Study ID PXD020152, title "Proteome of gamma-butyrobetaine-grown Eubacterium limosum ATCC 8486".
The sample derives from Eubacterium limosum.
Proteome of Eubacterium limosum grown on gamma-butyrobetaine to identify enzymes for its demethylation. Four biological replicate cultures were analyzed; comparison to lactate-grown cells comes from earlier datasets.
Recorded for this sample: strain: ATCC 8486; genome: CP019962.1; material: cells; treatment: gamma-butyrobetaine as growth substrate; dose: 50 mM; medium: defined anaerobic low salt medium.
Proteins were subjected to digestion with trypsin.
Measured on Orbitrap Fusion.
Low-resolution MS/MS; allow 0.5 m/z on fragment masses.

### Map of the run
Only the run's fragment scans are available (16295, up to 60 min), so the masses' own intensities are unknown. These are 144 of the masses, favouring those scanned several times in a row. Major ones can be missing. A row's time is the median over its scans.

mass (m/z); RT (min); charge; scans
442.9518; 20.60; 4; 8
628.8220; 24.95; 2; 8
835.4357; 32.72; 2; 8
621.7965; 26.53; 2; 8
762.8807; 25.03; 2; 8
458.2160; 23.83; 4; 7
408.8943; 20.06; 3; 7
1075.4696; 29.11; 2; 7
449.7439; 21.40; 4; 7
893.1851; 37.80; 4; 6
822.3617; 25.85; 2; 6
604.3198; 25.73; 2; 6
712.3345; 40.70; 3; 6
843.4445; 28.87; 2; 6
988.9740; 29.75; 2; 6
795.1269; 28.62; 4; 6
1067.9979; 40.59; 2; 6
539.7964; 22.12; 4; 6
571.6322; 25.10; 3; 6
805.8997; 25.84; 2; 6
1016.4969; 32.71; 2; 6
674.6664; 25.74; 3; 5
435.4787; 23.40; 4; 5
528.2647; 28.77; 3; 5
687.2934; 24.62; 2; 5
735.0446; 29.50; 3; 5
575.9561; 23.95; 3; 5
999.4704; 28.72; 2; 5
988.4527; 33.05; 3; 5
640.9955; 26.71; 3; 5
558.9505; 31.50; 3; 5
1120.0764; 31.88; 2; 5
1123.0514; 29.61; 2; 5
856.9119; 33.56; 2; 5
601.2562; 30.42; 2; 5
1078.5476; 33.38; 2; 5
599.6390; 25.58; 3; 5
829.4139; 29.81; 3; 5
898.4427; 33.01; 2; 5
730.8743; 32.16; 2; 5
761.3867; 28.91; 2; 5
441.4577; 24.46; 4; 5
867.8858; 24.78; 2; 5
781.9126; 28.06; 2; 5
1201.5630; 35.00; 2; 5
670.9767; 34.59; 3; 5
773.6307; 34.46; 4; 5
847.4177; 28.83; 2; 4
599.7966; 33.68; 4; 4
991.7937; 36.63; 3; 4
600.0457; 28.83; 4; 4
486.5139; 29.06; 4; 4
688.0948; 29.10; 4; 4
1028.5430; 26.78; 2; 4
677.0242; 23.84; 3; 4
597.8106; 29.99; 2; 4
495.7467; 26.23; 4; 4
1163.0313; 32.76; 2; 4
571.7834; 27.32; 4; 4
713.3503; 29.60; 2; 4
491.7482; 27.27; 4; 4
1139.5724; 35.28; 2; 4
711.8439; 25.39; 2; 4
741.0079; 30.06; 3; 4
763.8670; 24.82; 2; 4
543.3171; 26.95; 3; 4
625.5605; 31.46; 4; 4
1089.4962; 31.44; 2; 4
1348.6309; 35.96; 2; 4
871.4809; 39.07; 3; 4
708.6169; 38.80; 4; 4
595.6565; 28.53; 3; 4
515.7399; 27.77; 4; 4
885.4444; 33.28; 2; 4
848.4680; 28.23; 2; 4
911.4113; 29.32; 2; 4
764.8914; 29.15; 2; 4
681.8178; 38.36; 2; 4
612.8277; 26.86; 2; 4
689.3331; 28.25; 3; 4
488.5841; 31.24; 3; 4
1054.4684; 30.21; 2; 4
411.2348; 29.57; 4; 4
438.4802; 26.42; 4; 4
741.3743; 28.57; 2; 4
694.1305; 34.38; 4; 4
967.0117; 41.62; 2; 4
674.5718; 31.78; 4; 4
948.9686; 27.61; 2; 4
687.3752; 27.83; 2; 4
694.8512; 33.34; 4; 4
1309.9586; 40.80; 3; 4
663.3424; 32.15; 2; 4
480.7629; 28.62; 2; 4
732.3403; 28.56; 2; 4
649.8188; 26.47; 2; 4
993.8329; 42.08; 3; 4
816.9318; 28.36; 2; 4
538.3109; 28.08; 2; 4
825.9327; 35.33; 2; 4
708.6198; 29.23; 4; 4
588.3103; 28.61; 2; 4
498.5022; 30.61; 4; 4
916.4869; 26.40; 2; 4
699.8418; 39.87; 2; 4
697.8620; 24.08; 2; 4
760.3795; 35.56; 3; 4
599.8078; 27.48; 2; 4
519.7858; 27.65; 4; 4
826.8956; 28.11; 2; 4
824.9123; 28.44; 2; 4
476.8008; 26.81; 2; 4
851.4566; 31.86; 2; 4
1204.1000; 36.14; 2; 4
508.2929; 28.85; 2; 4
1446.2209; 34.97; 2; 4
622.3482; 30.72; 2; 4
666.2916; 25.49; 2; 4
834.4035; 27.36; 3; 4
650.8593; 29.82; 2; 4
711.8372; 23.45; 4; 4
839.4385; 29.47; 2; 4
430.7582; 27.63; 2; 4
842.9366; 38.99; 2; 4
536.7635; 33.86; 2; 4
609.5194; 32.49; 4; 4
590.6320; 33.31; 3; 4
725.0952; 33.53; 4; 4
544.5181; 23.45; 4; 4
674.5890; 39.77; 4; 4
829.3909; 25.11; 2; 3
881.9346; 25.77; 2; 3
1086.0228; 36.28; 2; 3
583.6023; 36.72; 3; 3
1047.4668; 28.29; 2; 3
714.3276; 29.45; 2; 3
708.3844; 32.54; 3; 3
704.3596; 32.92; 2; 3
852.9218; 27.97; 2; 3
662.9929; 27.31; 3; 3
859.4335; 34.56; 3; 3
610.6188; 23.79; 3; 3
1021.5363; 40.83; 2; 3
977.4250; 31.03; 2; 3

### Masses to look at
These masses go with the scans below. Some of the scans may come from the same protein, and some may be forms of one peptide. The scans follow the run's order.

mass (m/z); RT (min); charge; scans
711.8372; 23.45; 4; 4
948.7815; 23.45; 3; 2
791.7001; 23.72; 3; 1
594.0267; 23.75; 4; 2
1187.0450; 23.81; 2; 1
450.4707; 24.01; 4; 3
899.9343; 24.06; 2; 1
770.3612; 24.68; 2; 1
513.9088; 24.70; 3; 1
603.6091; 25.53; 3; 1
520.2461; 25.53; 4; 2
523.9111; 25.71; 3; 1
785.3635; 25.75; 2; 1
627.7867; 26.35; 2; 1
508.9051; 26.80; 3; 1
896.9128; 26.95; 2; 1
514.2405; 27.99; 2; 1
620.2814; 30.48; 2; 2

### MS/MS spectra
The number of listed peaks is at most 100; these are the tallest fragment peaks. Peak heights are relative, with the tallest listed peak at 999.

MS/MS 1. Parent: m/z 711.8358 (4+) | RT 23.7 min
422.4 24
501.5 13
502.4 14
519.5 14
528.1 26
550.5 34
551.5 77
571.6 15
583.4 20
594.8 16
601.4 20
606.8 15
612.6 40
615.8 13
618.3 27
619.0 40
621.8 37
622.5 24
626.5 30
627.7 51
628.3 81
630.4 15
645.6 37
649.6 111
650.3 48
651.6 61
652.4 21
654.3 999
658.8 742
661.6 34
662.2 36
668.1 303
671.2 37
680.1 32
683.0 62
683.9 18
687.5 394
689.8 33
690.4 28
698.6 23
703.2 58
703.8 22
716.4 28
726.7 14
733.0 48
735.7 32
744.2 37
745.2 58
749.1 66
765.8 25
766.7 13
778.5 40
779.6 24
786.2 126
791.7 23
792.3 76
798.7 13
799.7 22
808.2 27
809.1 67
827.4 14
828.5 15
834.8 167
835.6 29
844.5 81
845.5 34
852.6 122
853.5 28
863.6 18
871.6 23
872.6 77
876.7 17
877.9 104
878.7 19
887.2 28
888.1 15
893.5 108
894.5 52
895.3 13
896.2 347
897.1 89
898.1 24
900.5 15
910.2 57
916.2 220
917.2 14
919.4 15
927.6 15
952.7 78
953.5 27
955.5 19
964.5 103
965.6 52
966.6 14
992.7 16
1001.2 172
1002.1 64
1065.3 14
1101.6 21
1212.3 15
Interpretation: VN[Deamidated]EKEDKPLSSEEQEHADEVQFGAK (confidence 0.90)
Source protein: Uncharacterized protein (B2M23_10700, A0AAC9QU55)
Assignments:
- 422.4: y4
- 550.5: y5
- 649.6: y6
- 668.1: y18³⁺
- 716.4: b6
- 778.5: y7
- 779.6: y7+i
- 834.8: y22³⁺
- 844.5: b7
- 845.5: b7+i
- 852.6: y15²⁺
- 877.9: y23³⁺
- 893.5: y8
- 894.5: y8+i
- 896.2: y16²⁺
- 916.2: y24³⁺
- 964.5: y9
- 965.6: y9+i
- 1001.2: y18²⁺
- 1101.6: y10

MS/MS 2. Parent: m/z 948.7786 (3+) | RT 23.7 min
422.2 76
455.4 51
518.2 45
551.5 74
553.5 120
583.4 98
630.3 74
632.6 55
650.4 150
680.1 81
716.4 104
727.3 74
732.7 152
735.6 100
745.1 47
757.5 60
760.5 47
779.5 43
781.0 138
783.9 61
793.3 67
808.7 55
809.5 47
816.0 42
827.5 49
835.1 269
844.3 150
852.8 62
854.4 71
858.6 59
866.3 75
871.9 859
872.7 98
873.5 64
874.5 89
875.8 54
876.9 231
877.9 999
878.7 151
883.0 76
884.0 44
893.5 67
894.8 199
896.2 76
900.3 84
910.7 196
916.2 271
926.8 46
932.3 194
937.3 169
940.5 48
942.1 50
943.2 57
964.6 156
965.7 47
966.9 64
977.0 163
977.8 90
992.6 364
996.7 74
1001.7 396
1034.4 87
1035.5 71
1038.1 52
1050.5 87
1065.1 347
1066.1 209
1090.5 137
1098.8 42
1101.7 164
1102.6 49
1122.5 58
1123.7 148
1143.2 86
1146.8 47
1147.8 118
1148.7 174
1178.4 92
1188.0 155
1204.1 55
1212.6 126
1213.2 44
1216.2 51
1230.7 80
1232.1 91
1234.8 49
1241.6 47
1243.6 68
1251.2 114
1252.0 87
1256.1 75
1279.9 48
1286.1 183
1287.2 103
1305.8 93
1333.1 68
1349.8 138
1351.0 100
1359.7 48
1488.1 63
The same neutral mass as scan 1, in a different charge state and at about the same time. Shared peaks include scan 1's b6, y8, y9, y10, y15²⁺, y16²⁺, y23³⁺ and y24³⁺.
Interpretation: VN[Deamidated]EKEDKPLSSEEQEHADEVQFGAK (confidence 0.65) / VNEKEDKPLSSEEQ[Deamidated]EHADEVQFGAK (confidence 0.15) / VNEKEDKPLSSEEQEHADEVQ[Deamidated]FGAK (confidence 0.15)
Source protein: Uncharacterized protein (B2M23_10700, A0AAC9QU55)
Assignments for the leading candidate:
- 455.4: b4-NH3
- 583.4: b5-H2O
- 680.1: y12²⁺
- 716.4: b6
- 827.5: b7-NH3
- 844.3: b7 or y15-NH3²⁺
- 852.8: y15²⁺
- 877.9: y23³⁺
- 893.5: y8
- 896.2: y16²⁺
- 900.3: b24³⁺
- 916.2: y24³⁺
- 964.6: y9
- 965.7: y9+i
- 1034.4: b18²⁺
- 1065.1: y19²⁺
- 1098.8: b19²⁺
- 1101.7: y10
- 1102.6: y10+i
- 1123.7: b10-H2O
- 1230.7: y11
- 1251.2: y22²⁺
- 1286.1: b22²⁺
- 1349.8: b24²⁺

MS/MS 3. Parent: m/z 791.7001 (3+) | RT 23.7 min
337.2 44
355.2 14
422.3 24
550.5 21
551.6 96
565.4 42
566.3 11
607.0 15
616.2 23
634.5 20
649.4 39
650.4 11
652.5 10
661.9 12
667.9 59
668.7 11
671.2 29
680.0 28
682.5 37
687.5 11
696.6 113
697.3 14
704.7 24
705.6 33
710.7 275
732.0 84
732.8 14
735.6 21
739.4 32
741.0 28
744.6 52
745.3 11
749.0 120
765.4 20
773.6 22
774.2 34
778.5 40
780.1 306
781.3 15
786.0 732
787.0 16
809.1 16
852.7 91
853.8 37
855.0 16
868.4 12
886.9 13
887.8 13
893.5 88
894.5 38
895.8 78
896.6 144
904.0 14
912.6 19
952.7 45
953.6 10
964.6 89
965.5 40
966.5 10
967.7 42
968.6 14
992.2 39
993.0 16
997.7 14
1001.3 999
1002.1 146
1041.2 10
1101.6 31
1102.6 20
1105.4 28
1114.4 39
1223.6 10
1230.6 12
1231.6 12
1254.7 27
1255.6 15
Relative to scan 1, the neutral mass is about 471.24 Da lighter. Recurring here: that scan's y5, y6, y7, y8, y9, y10, y15²⁺ and y18²⁺.
Interpretation: EDKPLSSEEQEHADEVQFGAK (confidence 0.99)
Source protein: Uncharacterized protein (B2M23_10700, A0AAC9QU55)
Assignments:
- 422.3: y4
- 550.5: y5
- 551.6: y10²⁺
- 565.4: b5-H2O
- 566.3: b5-H2O+i
- 616.2: y11²⁺
- 649.4: y6
- 650.4: y6+i
- 680.0: y12²⁺
- 696.6: b12-H2O²⁺
- 705.6: b12²⁺
- 710.7: y19³⁺
- 732.0: b13-H2O²⁺
- 739.4: b7-H2O
- 741.0: b13²⁺
- 744.6: y13²⁺
- 749.0: y20³⁺
- 778.5: y7
- 786.0: precursor-H2O³⁺
- 852.7: y15²⁺
- 893.5: y8
- 894.5: y8+i
- 952.7: y17²⁺
- 964.6: y9
- 965.5: y9+i
- 1001.3: y18²⁺
- 1101.6: y10
- 1102.6: y10+i
- 1254.7: b11-H2O
- 1255.6: b11-H2O+i

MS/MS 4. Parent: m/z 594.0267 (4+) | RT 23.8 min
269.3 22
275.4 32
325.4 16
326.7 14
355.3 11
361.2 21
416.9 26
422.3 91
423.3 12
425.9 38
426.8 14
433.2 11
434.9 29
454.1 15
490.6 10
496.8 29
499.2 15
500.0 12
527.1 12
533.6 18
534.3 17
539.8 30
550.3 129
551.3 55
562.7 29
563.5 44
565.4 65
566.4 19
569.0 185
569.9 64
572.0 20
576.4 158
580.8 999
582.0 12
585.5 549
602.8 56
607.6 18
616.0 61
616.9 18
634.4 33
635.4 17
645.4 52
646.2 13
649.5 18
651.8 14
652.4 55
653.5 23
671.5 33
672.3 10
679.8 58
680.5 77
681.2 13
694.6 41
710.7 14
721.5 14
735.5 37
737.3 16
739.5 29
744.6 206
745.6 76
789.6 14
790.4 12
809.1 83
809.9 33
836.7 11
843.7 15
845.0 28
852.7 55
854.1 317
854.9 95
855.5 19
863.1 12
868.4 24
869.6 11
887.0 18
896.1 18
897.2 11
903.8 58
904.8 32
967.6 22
Same neutral mass as scan 3, at another charge and at about the same time. The peaks in common include scan 3's y4, y5, y11²⁺, y12²⁺ and y13²⁺.
Interpretation: EDKPLSSEEQEHADEVQFGAK (confidence 0.99)
Source protein: Uncharacterized protein (B2M23_10700, A0AAC9QU55)
Assignments:
- 422.3: y4
- 423.3: y4+i
- 550.3: y5
- 565.4: b5-H2O
- 566.4: b5-H2O+i
- 569.0: y15³⁺
- 616.0: y11²⁺
- 652.4: b6-H2O
- 653.5: b6-H2O+i
- 679.8: y12²⁺
- 744.6: y13²⁺
- 809.1: y14²⁺
- 854.1: b15-H2O²⁺
- 868.4: b8-H2O
- 869.6: b8-H2O+i

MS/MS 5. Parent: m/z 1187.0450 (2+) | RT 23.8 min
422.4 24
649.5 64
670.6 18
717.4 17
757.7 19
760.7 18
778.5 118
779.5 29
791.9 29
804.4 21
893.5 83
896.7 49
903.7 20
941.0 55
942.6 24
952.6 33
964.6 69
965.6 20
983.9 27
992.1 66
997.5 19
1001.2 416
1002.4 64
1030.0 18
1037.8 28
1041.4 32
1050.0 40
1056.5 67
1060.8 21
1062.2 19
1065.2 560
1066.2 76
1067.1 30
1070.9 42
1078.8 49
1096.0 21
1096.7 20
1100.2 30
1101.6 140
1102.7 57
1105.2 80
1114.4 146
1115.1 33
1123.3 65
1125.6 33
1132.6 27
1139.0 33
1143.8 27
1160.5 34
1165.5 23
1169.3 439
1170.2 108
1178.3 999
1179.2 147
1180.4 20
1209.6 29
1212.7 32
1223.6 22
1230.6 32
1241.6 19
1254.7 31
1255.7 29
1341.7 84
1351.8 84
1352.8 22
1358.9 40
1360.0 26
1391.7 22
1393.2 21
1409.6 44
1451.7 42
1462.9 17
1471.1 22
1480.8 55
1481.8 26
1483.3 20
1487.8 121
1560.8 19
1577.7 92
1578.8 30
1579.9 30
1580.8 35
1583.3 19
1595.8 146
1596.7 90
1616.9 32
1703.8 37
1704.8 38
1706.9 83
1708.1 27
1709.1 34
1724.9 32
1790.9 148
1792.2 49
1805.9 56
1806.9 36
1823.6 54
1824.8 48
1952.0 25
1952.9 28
The same neutral mass as scan 3, in a different charge state and at about the same time. The peaks in common include that scan's y4, y6, y7, y8, y9, y10, y17²⁺ and y18²⁺.
Interpretation: EDKPLSSEEQEHADEVQFGAK (confidence 0.99)
Source protein: Uncharacterized protein (B2M23_10700, A0AAC9QU55)
Assignments:
- 422.4: y4
- 649.5: y6
- 778.5: y7
- 779.5: y7+i
- 893.5: y8
- 952.6: y17²⁺
- 964.6: y9
- 965.6: y9+i
- 997.5: b9-H2O
- 1001.2: y18²⁺
- 1065.2: y19²⁺
- 1101.6: y10
- 1102.7: y10+i
- 1125.6: b10-H2O
- 1178.3: precursor-H2O²⁺
- 1212.7: y11-H2O
- 1254.7: b11-H2O
- 1341.7: y12-NH3
- 1391.7: b12-H2O
- 1409.6: b12
- 1480.8: b13
- 1481.8: b13+i
- 1487.8: y13
- 1577.7: b14-H2O
- 1595.8: b14
- 1596.7: b14+i
- 1616.9: y14
- 1703.8: y15
- 1704.8: y15+i
- 1706.9: b15-H2O
- 1708.1: b15-H2O+i
- 1724.9: b15
- 1790.9: y16
- 1805.9: b16-H2O
- 1952.0: b17
- 1952.9: b17+i

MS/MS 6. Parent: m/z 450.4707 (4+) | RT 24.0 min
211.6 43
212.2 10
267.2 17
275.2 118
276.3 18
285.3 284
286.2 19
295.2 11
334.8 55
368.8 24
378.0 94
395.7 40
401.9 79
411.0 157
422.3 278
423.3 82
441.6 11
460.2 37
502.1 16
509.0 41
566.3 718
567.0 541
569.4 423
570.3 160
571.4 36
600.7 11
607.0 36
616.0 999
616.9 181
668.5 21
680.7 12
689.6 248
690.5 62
Interpretation: TKEQERDDEVFFGAK (confidence 0.90)
Source protein: Uncharacterized protein (B2M23_10700, A0AAC9QU55)
Assignments:
- 211.6: y4²⁺
- 275.2: y3
- 285.3: y5²⁺
- 378.0: b9³⁺ or b6-H2O²⁺
- 411.0: b10³⁺
- 422.3: y4
- 423.3: y4+i
- 566.3: b9²⁺
- 569.4: y5
- 570.3: y5+i
- 607.0: b10-H2O²⁺
- 616.0: b10²⁺
- 668.5: y6
- 689.6: b11²⁺

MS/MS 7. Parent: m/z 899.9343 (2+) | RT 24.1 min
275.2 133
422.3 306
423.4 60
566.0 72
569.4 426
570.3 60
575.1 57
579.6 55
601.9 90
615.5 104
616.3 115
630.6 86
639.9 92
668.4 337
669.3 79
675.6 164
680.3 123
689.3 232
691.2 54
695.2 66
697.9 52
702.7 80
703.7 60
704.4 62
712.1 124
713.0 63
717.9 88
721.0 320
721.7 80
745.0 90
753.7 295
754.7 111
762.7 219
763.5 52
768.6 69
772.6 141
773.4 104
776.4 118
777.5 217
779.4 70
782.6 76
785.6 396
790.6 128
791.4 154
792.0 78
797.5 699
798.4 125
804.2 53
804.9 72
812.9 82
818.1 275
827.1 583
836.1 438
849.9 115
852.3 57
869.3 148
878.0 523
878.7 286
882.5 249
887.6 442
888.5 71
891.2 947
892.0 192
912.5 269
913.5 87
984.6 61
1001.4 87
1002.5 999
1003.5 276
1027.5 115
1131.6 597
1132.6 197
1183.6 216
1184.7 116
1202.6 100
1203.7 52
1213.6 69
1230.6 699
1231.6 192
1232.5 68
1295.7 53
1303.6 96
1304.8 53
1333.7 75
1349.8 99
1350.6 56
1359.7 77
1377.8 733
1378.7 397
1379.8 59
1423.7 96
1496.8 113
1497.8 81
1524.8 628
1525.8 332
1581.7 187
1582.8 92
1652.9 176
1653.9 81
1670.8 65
Same neutral mass as scan 6, in a different charge state and at about the same time. Shared peaks include scan 6's y3, y4, y5 and y6.
Interpretation: TKEQERDDEVFFGAK (confidence 0.95)
Source protein: Uncharacterized protein (B2M23_10700, A0AAC9QU55)
Assignments:
- 275.2: y3
- 422.3: y4
- 423.4: y4+i
- 569.4: y5
- 570.3: y5+i
- 616.3: b5
- 668.4: y6
- 669.3: y6+i
- 712.1: y12-H2O²⁺
- 721.0: y12²⁺
- 772.6: b6
- 779.4: y7-H2O
- 785.6: y13²⁺
- 797.5: y7
- 798.4: y7+i
- 827.1: b14²⁺
- 887.6: b7
- 888.5: b7+i
- 891.2: precursor-H2O²⁺
- 912.5: y8
- 913.5: y8+i
- 984.6: b8-H2O
- 1002.5: b8
- 1003.5: b8+i
- 1027.5: y9
- 1131.6: b9
- 1132.6: b9+i
- 1183.6: y10
- 1184.7: y10+i
- 1202.6: a10
- 1213.6: b10-NH3
- 1230.6: b10
- 1231.6: b10+i
- 1295.7: y11-NH3
- 1349.8: a11
- 1359.7: b11-H2O
- 1377.8: b11
- 1378.7: b11+i
- 1423.7: y12-NH3
- 1496.8: a12
- 1524.8: b12
- 1525.8: b12+i
- 1581.7: b13
- 1582.8: b13+i
- 1652.9: b14
- 1653.9: b14+i

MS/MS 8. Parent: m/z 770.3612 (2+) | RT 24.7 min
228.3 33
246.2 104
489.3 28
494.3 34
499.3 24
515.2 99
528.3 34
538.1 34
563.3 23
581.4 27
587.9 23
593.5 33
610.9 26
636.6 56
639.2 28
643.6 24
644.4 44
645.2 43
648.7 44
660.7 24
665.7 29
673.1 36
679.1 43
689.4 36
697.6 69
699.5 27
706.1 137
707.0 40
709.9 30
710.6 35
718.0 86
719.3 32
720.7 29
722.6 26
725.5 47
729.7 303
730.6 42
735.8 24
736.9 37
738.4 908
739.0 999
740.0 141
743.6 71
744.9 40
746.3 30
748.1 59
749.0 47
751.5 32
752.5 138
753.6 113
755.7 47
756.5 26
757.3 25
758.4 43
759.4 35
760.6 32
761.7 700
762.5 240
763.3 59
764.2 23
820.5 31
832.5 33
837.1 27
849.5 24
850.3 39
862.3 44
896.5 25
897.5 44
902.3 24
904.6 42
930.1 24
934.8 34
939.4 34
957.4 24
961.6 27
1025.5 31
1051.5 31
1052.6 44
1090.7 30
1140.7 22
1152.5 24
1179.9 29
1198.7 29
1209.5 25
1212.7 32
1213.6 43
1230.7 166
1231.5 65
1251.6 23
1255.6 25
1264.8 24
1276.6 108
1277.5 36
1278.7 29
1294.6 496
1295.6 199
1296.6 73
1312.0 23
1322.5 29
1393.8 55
Interpretation: ERNDEIM[Oxidation]FGADVK (confidence 0.98)
Source protein: Uncharacterized protein (B2M23_10700, A0AAC9QU55)
Assignments:
- 228.3: y2-H2O
- 246.2: y2
- 489.3: y5
- 515.2: b4
- 644.4: b5
- 706.1: y12²⁺
- 761.7: precursor-H2O²⁺
- 896.5: y8
- 904.6: b7
- 1025.5: y9
- 1051.5: b8
- 1140.7: y10
- 1276.6: b11-H2O
- 1294.6: b11
- 1295.6: b11+i

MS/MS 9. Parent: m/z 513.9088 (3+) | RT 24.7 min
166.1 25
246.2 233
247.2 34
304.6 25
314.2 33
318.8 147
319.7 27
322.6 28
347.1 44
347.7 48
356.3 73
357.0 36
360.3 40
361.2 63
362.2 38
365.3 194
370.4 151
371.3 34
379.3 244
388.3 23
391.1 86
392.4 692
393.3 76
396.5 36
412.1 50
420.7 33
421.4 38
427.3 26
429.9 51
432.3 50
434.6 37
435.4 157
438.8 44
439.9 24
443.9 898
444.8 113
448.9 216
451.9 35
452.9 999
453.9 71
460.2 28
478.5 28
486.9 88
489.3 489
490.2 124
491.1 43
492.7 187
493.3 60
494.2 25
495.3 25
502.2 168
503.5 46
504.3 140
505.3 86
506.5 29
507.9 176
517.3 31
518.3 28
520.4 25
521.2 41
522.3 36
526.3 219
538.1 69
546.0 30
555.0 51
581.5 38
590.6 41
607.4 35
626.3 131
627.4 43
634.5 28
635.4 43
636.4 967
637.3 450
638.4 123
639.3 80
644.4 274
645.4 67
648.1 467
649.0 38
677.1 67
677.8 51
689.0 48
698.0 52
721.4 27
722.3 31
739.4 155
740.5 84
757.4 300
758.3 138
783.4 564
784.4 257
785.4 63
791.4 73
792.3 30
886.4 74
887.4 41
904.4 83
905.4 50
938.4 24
The same neutral mass as scan 8, at another charge and at about the same time. Recurring here: scan 8's b5, b7, y2 and y5.
Interpretation: ERNDEIM[Oxidation]FGADVK (confidence 0.99)
Source protein: Uncharacterized protein (B2M23_10700, A0AAC9QU55)
Assignments:
- 246.2: y2
- 318.8: y6²⁺
- 361.2: y3
- 370.4: b6-H2O²⁺
- 379.3: b6²⁺
- 392.4: y7²⁺
- 432.3: y4
- 443.9: b7-H2O²⁺
- 448.9: y8²⁺
- 452.9: b7²⁺
- 489.3: y5
- 490.2: y5+i
- 504.3: y9-H2O²⁺
- 507.9: precursor-H2O³⁺
- 526.3: b8²⁺
- 626.3: b5-H2O
- 627.4: b5-H2O+i
- 636.4: y6
- 637.3: y6+i
- 644.4: b5
- 645.4: b5+i
- 648.1: b11²⁺
- 739.4: b6-H2O
- 740.5: b6-H2O+i
- 757.4: b6
- 758.3: b6+i
- 783.4: y7
- 784.4: y7+i
- 904.4: b7
- 905.4: b7+i

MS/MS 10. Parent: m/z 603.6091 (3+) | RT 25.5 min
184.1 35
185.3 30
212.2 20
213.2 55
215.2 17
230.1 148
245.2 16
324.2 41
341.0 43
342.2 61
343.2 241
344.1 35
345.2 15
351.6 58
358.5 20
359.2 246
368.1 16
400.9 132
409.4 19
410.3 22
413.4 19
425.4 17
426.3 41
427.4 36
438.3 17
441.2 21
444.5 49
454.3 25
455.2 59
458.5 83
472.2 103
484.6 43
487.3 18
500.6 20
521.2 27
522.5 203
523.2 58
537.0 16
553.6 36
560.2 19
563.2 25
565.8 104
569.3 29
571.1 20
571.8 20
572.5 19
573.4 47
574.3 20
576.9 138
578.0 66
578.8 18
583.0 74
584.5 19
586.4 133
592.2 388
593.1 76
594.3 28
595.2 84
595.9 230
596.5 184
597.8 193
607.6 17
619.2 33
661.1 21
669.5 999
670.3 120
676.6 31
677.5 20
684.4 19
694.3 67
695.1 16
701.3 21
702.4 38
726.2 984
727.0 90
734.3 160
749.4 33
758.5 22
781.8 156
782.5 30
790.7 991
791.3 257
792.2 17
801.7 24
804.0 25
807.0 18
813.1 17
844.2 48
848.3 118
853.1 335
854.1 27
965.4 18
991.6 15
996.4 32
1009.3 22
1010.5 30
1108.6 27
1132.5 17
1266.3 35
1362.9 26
Interpretation: NDEIM[Oxidation]FGADVKDDPAR (confidence 0.99)
Source protein: Uncharacterized protein (B2M23_10700, A0AAC9QU55)
Assignments:
- 230.1: b2
- 343.2: y3
- 359.2: b3
- 400.9: y7²⁺
- 454.3: b4-H2O
- 455.2: b4-NH3
- 458.5: y8²⁺
- 472.2: b4
- 522.5: y10²⁺
- 565.8: y15³⁺
- 573.4: y5
- 574.3: y5+i
- 595.9: y11²⁺
- 597.8: precursor-H2O³⁺
- 619.2: b5
- 669.5: y12²⁺
- 726.2: y13²⁺
- 734.3: b13²⁺
- 790.7: y14²⁺
- 848.3: y15²⁺
- 1009.3: b9

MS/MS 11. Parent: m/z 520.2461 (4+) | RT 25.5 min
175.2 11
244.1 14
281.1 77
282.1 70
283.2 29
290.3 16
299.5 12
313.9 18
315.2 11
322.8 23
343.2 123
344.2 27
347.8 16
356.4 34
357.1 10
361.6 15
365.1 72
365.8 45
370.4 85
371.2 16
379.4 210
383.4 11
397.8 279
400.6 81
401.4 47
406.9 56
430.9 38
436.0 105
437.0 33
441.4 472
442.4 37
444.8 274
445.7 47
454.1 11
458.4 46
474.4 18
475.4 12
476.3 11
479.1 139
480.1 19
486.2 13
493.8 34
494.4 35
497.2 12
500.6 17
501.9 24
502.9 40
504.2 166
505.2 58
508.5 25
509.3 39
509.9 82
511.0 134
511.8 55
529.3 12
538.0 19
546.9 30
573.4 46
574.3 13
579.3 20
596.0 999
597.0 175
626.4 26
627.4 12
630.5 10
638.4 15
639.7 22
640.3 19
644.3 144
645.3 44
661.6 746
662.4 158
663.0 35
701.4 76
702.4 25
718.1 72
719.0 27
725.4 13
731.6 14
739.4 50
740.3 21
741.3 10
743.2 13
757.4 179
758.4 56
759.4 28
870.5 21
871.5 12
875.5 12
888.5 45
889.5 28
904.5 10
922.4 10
Against scan 10, this peptide measures about 269.15 Da heavier. Shared peaks include that scan's y3 and y11²⁺. Moved by the same mass: scan 10's b5 to 888.5 (b7 here).
Interpretation: ERNDEIMFGADVKDDPAR (confidence 0.99)
Source protein: Uncharacterized protein (B2M23_10700, A0AAC9QU55)
Assignments:
- 343.2: y3
- 370.4: b6-H2O²⁺
- 379.4: b6²⁺
- 397.8: y11³⁺
- 441.4: y12³⁺
- 444.8: b7²⁺
- 479.1: y13³⁺
- 493.8: y9²⁺
- 546.9: b9²⁺
- 596.0: y11²⁺
- 644.3: b5
- 645.3: b5+i
- 661.6: y12²⁺
- 701.4: y6
- 702.4: y6+i
- 739.4: b6-H2O
- 757.4: b6
- 758.4: b6+i
- 870.5: b7-H2O
- 871.5: b7-H2O+i
- 888.5: b7
- 889.5: b7+i

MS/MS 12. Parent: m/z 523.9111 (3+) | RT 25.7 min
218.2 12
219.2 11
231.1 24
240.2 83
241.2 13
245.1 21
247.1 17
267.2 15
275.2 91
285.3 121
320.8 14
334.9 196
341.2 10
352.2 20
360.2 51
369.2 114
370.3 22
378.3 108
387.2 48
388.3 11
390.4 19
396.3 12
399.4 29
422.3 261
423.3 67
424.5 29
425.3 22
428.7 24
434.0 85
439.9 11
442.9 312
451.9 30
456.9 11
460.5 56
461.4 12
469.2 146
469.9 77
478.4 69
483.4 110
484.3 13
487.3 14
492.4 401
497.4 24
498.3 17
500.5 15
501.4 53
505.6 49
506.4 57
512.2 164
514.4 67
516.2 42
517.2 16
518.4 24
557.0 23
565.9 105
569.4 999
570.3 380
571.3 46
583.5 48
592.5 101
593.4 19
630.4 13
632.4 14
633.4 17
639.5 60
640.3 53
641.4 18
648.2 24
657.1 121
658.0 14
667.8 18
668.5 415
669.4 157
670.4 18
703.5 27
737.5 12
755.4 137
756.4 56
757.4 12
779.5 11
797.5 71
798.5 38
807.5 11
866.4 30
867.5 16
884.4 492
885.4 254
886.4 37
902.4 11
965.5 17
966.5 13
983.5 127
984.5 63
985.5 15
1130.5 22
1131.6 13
Relative to scan 6, this peptide measures about 229.14 Da lighter. Recurring here: that scan's y3, y4, y5, y5²⁺ and y6. Shifted by that mass, divided by the ion's charge: scan 6's b9²⁺ to 451.9 (b7²⁺ here), b10²⁺ to 501.4 (b8²⁺ here).
Interpretation: EQERDDEVFFGAK (confidence 0.99)
Source protein: Uncharacterized protein (B2M23_10700, A0AAC9QU55)
Assignments:
- 240.2: b2-H2O
- 275.2: y3
- 285.3: y5²⁺
- 334.9: y6²⁺
- 369.2: b3-H2O
- 370.3: b3-H2O+i
- 378.3: b6-H2O²⁺
- 399.4: y7²⁺
- 422.3: y4
- 423.3: y4+i
- 442.9: b7-H2O²⁺
- 451.9: b7²⁺
- 492.4: b8-H2O²⁺
- 501.4: b8²⁺
- 514.4: y9²⁺
- 565.9: b9-H2O²⁺
- 569.4: y5
- 570.3: y5+i
- 592.5: y10²⁺
- 657.1: y11²⁺
- 668.5: y6
- 669.4: y6+i
- 755.4: b6-H2O
- 797.5: y7
- 798.5: y7+i
- 884.4: b7-H2O
- 885.4: b7-H2O+i
- 983.5: b8-H2O
- 1130.5: b9-H2O
- 1131.6: b9-H2O+i

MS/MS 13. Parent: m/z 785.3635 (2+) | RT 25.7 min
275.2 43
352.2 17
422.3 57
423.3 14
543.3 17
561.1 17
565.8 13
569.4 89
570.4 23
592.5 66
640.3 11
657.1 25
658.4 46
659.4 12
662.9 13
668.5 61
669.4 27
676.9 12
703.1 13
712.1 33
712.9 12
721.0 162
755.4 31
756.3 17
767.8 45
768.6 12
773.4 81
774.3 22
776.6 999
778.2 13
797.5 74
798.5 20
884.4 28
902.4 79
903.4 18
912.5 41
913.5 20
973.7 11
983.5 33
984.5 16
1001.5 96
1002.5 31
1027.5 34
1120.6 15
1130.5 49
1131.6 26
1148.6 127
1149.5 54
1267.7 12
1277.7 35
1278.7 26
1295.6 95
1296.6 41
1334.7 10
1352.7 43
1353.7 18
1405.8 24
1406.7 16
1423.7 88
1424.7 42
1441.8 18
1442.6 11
Same neutral mass as scan 12, at another charge and at about the same time. The peaks in common include scan 12's y3, y4, y5, y6, y7, y10²⁺ and y11²⁺.
Interpretation: EQERDDEVFFGAK (confidence 0.99)
Source protein: Uncharacterized protein (B2M23_10700, A0AAC9QU55)
Assignments:
- 275.2: y3
- 422.3: y4
- 423.3: y4+i
- 569.4: y5
- 570.4: y5+i
- 592.5: y10²⁺
- 657.1: y11²⁺
- 658.4: b5
- 659.4: b5+i
- 668.5: y6
- 669.4: y6+i
- 721.0: y12²⁺
- 755.4: b6-H2O
- 773.4: b6
- 774.3: b6+i
- 776.6: precursor-H2O²⁺
- 797.5: y7
- 798.5: y7+i
- 884.4: b7-H2O
- 902.4: b7
- 903.4: b7+i
- 912.5: y8
- 913.5: y8+i
- 983.5: b8-H2O
- 1001.5: b8
- 1002.5: b8+i
- 1027.5: y9
- 1130.5: b9-H2O
- 1148.6: b9
- 1149.5: b9+i
- 1277.7: b10-H2O
- 1295.6: b10
- 1296.6: b10+i
- 1334.7: b11-H2O
- 1352.7: b11
- 1353.7: b11+i
- 1405.8: b12-H2O
- 1423.7: b12
- 1424.7: b12+i

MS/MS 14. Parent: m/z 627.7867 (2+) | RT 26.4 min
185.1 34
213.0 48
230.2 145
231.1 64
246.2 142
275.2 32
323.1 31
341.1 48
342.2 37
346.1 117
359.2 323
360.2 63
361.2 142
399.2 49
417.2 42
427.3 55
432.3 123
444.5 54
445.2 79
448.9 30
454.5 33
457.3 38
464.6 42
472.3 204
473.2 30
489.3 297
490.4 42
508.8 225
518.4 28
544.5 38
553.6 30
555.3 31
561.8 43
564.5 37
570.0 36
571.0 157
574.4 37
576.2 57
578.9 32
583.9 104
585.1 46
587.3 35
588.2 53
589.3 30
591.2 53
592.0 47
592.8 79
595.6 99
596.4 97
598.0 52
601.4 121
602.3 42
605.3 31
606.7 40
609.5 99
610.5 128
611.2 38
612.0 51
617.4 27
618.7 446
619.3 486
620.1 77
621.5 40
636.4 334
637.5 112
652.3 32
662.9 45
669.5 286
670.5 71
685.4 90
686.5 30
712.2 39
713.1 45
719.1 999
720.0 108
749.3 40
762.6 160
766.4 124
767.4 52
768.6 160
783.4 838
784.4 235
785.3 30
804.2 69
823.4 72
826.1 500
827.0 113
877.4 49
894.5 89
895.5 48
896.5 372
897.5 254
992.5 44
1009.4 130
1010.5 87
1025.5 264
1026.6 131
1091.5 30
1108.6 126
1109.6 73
Against scan 9, the neutral mass is about 285.15 Da lighter. Recurring here: that scan's y2, y3, y4, y5, y6 and y7. Moved by the same mass: scan 9's b5 to 359.2 (b3 here), b6 to 472.3 (b4 here).
Interpretation: NDEIM[Oxidation]FGADVK (confidence 0.99)
Source protein: Uncharacterized protein (B2M23_10700, A0AAC9QU55)
Assignments:
- 213.0: b2-NH3
- 230.2: b2
- 246.2: y2
- 341.1: b3-H2O
- 359.2: b3
- 360.2: b3+i
- 361.2: y3
- 432.3: y4
- 472.3: b4
- 473.2: b4+i
- 489.3: y5
- 490.4: y5+i
- 571.0: y10²⁺
- 601.4: b5-H2O
- 618.7: precursor-H2O²⁺
- 636.4: y6
- 637.5: y6+i
- 749.3: b6-NH3
- 766.4: b6 or y7-NH3
- 783.4: y7
- 784.4: y7+i
- 823.4: b7
- 877.4: b8-NH3
- 894.5: b8
- 895.5: b8+i
- 896.5: y8
- 897.5: y8+i
- 1009.4: b9
- 1010.5: b9+i
- 1025.5: y9
- 1026.6: y9+i
- 1091.5: b10-NH3
- 1108.6: b10
- 1109.6: b10+i

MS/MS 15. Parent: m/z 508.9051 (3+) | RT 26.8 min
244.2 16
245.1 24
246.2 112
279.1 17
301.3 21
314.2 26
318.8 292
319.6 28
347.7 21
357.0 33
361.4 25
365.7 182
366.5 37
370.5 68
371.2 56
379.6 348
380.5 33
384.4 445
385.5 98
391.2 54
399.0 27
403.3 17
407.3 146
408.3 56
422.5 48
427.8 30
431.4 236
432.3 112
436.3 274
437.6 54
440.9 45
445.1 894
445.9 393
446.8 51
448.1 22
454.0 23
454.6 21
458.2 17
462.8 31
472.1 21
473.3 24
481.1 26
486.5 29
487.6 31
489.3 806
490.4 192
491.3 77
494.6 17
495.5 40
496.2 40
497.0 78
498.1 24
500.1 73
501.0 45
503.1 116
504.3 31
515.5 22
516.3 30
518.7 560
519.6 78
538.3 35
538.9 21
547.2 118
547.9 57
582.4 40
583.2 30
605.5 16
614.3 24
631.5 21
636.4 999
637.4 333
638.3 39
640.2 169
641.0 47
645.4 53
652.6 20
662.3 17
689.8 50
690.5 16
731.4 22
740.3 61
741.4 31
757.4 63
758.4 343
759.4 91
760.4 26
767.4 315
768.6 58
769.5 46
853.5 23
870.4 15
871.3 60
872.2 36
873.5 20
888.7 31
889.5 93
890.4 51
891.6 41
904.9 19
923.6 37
Compared with scan 9, the neutral mass is about 15.01 Da lighter. Recurring here: that scan's b6²⁺, y2, y3, y4, y5, y6 and y6²⁺. Shifted by that mass, divided by the ion's charge: scan 9's b7 to 889.5, b7²⁺ to 445.1, b8²⁺ to 518.7, b11²⁺ to 640.2, y7²⁺ to 384.4.
Interpretation: ERN[Deamidated]DEIMFGADVK (confidence 0.95)
Source protein: Uncharacterized protein (B2M23_10700, A0AAC9QU55)
Assignments:
- 246.2: y2
- 318.8: y6²⁺
- 361.4: y3
- 379.6: b6²⁺
- 384.4: y7²⁺
- 432.3: y4
- 436.3: b7-H2O²⁺
- 445.1: b7²⁺
- 489.3: y5
- 490.4: y5+i
- 503.1: precursor-H2O³⁺
- 516.3: b4
- 518.7: b8²⁺
- 547.2: b9²⁺
- 636.4: y6
- 637.4: y6+i
- 640.2: b11²⁺
- 645.4: b5
- 758.4: b6
- 759.4: b6+i
- 767.4: y7
- 768.6: y7+i
- 889.5: b7
- 890.4: b7+i

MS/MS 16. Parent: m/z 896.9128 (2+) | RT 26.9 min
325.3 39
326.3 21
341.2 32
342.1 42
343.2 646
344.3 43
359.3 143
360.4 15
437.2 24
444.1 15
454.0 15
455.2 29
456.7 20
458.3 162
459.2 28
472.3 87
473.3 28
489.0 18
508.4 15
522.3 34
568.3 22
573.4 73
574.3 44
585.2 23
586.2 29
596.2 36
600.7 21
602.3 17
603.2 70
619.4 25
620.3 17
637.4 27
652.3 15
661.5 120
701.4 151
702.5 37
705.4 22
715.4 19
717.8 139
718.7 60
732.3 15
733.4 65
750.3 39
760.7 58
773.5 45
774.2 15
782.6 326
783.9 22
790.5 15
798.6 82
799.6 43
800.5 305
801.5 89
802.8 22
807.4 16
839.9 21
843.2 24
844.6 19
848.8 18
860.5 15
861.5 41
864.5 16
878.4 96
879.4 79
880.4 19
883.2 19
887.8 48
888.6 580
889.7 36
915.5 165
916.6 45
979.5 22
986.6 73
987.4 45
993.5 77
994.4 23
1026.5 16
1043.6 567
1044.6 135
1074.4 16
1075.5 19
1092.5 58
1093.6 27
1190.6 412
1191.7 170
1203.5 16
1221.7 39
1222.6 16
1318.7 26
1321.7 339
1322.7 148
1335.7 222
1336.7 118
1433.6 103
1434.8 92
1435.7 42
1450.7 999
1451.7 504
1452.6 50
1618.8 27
Compared with scan 10, this peptide measures about 15.99 Da lighter. Shared peaks include scan 10's b3, b4, y3, y5 and y10²⁺. Shifted by that mass, divided by the ion's charge: scan 10's b5 to 603.2, b9 to 993.5, y12²⁺ to 661.5, y13²⁺ to 717.8, y14²⁺ to 782.6.
Interpretation: NDEIMFGADVKDDPAR (confidence 0.99)
Source protein: Uncharacterized protein (B2M23_10700, A0AAC9QU55)
Assignments:
- 325.3: y3-H2O
- 341.2: b3-H2O
- 342.1: b3-NH3
- 343.2: y3
- 359.3: b3
- 360.4: b3+i
- 455.2: b4-NH3
- 458.3: y4
- 459.2: y4+i
- 472.3: b4
- 473.3: b4+i
- 522.3: y10²⁺
- 573.4: y5
- 586.2: b5-NH3
- 603.2: b5
- 661.5: y12²⁺
- 701.4: y6
- 702.5: y6+i
- 717.8: y13²⁺
- 732.3: b6-H2O
- 733.4: b6-NH3
- 750.3: b6
- 782.6: y14²⁺
- 800.5: y7
- 801.5: y7+i
- 807.4: b7
- 839.9: y15²⁺
- 861.5: b8-NH3
- 878.4: b8
- 915.5: y8
- 916.6: y8+i
- 986.6: y9
- 987.4: y9+i
- 993.5: b9
- 994.4: b9+i
- 1043.6: y10
- 1044.6: y10+i
- 1092.5: b10
- 1093.6: b10+i
- 1190.6: y11
- 1191.7: y11+i
- 1318.7: b12-NH3
- 1321.7: y12
- 1322.7: y12+i
- 1335.7: b12
- 1336.7: b12+i
- 1433.6: b13-NH3
- 1434.8: y13
- 1435.7: y13+i
- 1450.7: b13
- 1451.7: b13+i
- 1618.8: b15

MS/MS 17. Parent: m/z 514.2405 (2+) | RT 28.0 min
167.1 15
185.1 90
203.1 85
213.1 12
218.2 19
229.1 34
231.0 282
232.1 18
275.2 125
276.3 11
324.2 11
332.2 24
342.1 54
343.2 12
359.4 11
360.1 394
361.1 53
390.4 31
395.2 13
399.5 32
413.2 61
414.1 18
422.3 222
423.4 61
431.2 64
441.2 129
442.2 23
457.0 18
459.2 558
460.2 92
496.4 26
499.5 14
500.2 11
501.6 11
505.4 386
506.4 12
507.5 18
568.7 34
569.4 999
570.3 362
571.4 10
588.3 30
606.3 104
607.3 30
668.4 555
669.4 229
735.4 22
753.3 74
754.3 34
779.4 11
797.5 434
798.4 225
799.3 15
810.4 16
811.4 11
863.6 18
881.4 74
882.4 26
Against scan 12, this peptide measures about 542.25 Da lighter. The peaks in common include that scan's y3, y4, y5, y6, y7 and y7²⁺.
Interpretation: DDEVFFGAK (confidence 0.99)
Source protein: Uncharacterized protein (B2M23_10700, A0AAC9QU55)
Assignments:
- 203.1: a2
- 218.2: y2
- 231.0: b2
- 275.2: y3
- 332.2: a3
- 342.1: b3-H2O
- 360.1: b3
- 361.1: b3+i
- 399.5: y7²⁺
- 422.3: y4
- 423.4: y4+i
- 431.2: a4
- 441.2: b4-H2O
- 459.2: b4
- 460.2: b4+i
- 505.4: precursor-H2O²⁺
- 569.4: y5
- 570.3: y5+i
- 588.3: b5-H2O
- 606.3: b5
- 607.3: b5+i
- 668.4: y6
- 669.4: y6+i
- 735.4: b6-H2O
- 753.3: b6
- 754.3: b6+i
- 797.5: y7
- 798.4: y7+i
- 881.4: b8
- 882.4: b8+i

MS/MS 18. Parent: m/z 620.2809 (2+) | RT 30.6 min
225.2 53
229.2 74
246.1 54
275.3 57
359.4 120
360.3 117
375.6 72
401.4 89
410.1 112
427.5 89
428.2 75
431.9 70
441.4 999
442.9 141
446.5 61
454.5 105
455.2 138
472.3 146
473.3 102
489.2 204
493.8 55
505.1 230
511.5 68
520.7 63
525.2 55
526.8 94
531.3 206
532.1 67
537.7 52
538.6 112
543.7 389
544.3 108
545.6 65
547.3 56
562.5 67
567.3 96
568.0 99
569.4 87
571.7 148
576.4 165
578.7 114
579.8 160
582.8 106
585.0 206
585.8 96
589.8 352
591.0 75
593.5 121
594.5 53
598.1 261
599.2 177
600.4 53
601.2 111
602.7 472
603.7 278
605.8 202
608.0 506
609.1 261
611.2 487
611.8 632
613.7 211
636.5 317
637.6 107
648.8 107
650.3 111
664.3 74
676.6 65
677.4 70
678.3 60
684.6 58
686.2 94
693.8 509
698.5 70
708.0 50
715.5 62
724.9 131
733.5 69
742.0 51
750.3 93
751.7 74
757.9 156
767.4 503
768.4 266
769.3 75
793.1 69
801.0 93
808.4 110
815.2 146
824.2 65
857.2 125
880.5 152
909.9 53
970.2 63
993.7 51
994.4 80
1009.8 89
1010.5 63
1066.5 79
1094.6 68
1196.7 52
Against scan 15, this peptide measures about 285.15 Da lighter. Recurring here: that scan's y2, y5, y6 and y7.
Interpretation: N[Deamidated]DEIMFGADVK (confidence 0.98)
Source protein: Uncharacterized protein (B2M23_10700, A0AAC9QU55)
Assignments:
- 229.2: y2-NH3
- 246.1: y2
- 455.2: b4-H2O
- 472.3: y5-NH3
- 489.2: y5
- 611.2: precursor-H2O²⁺
- 636.5: y6
- 637.6: y6+i
- 767.4: y7
- 768.4: y7+i
- 808.4: b7
- 880.5: y8
- 994.4: b9

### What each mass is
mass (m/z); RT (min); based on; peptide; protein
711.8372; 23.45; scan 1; VN[Deamidated]EKEDKPLSSEEQEHADEVQFGAK; Uncharacterized protein (A0AAC9QU55)
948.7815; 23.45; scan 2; VN[Deamidated]EKEDKPLSSEEQEHADEVQFGAK (site uncertain); Uncharacterized protein (A0AAC9QU55)
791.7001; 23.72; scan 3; EDKPLSSEEQEHADEVQFGAK; Uncharacterized protein (A0AAC9QU55)
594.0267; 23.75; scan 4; EDKPLSSEEQEHADEVQFGAK; Uncharacterized protein (A0AAC9QU55)
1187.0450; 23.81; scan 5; EDKPLSSEEQEHADEVQFGAK; Uncharacterized protein (A0AAC9QU55)
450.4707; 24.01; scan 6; TKEQERDDEVFFGAK; Uncharacterized protein (A0AAC9QU55)
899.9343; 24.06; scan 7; TKEQERDDEVFFGAK; Uncharacterized protein (A0AAC9QU55)
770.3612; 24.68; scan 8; ERNDEIM[Oxidation]FGADVK; Uncharacterized protein (A0AAC9QU55)
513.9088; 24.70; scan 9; ERNDEIM[Oxidation]FGADVK; Uncharacterized protein (A0AAC9QU55)
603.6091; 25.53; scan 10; NDEIM[Oxidation]FGADVKDDPAR; Uncharacterized protein (A0AAC9QU55)
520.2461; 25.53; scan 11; ERNDEIMFGADVKDDPAR; Uncharacterized protein (A0AAC9QU55)
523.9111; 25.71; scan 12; EQERDDEVFFGAK; Uncharacterized protein (A0AAC9QU55)
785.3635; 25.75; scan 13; EQERDDEVFFGAK; Uncharacterized protein (A0AAC9QU55)
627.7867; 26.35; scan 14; NDEIM[Oxidation]FGADVK; Uncharacterized protein (A0AAC9QU55)
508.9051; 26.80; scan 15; ERN[Deamidated]DEIMFGADVK; Uncharacterized protein (A0AAC9QU55)
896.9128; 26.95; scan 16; NDEIMFGADVKDDPAR; Uncharacterized protein (A0AAC9QU55)
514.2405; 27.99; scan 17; DDEVFFGAK; Uncharacterized protein (A0AAC9QU55)
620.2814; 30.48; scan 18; N[Deamidated]DEIMFGADVK; Uncharacterized protein (A0AAC9QU55)

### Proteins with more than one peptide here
- Scans 1, 2, 3, 4, 5, 6, 7, 8, 9, 10, 11, 12, 13, 14, 15, 16, 17 and 18: 9 peptides of Uncharacterized protein (B2M23_10700, A0AAC9QU55). These scans cover residues 7-24 and 29-68 of its 71 residues.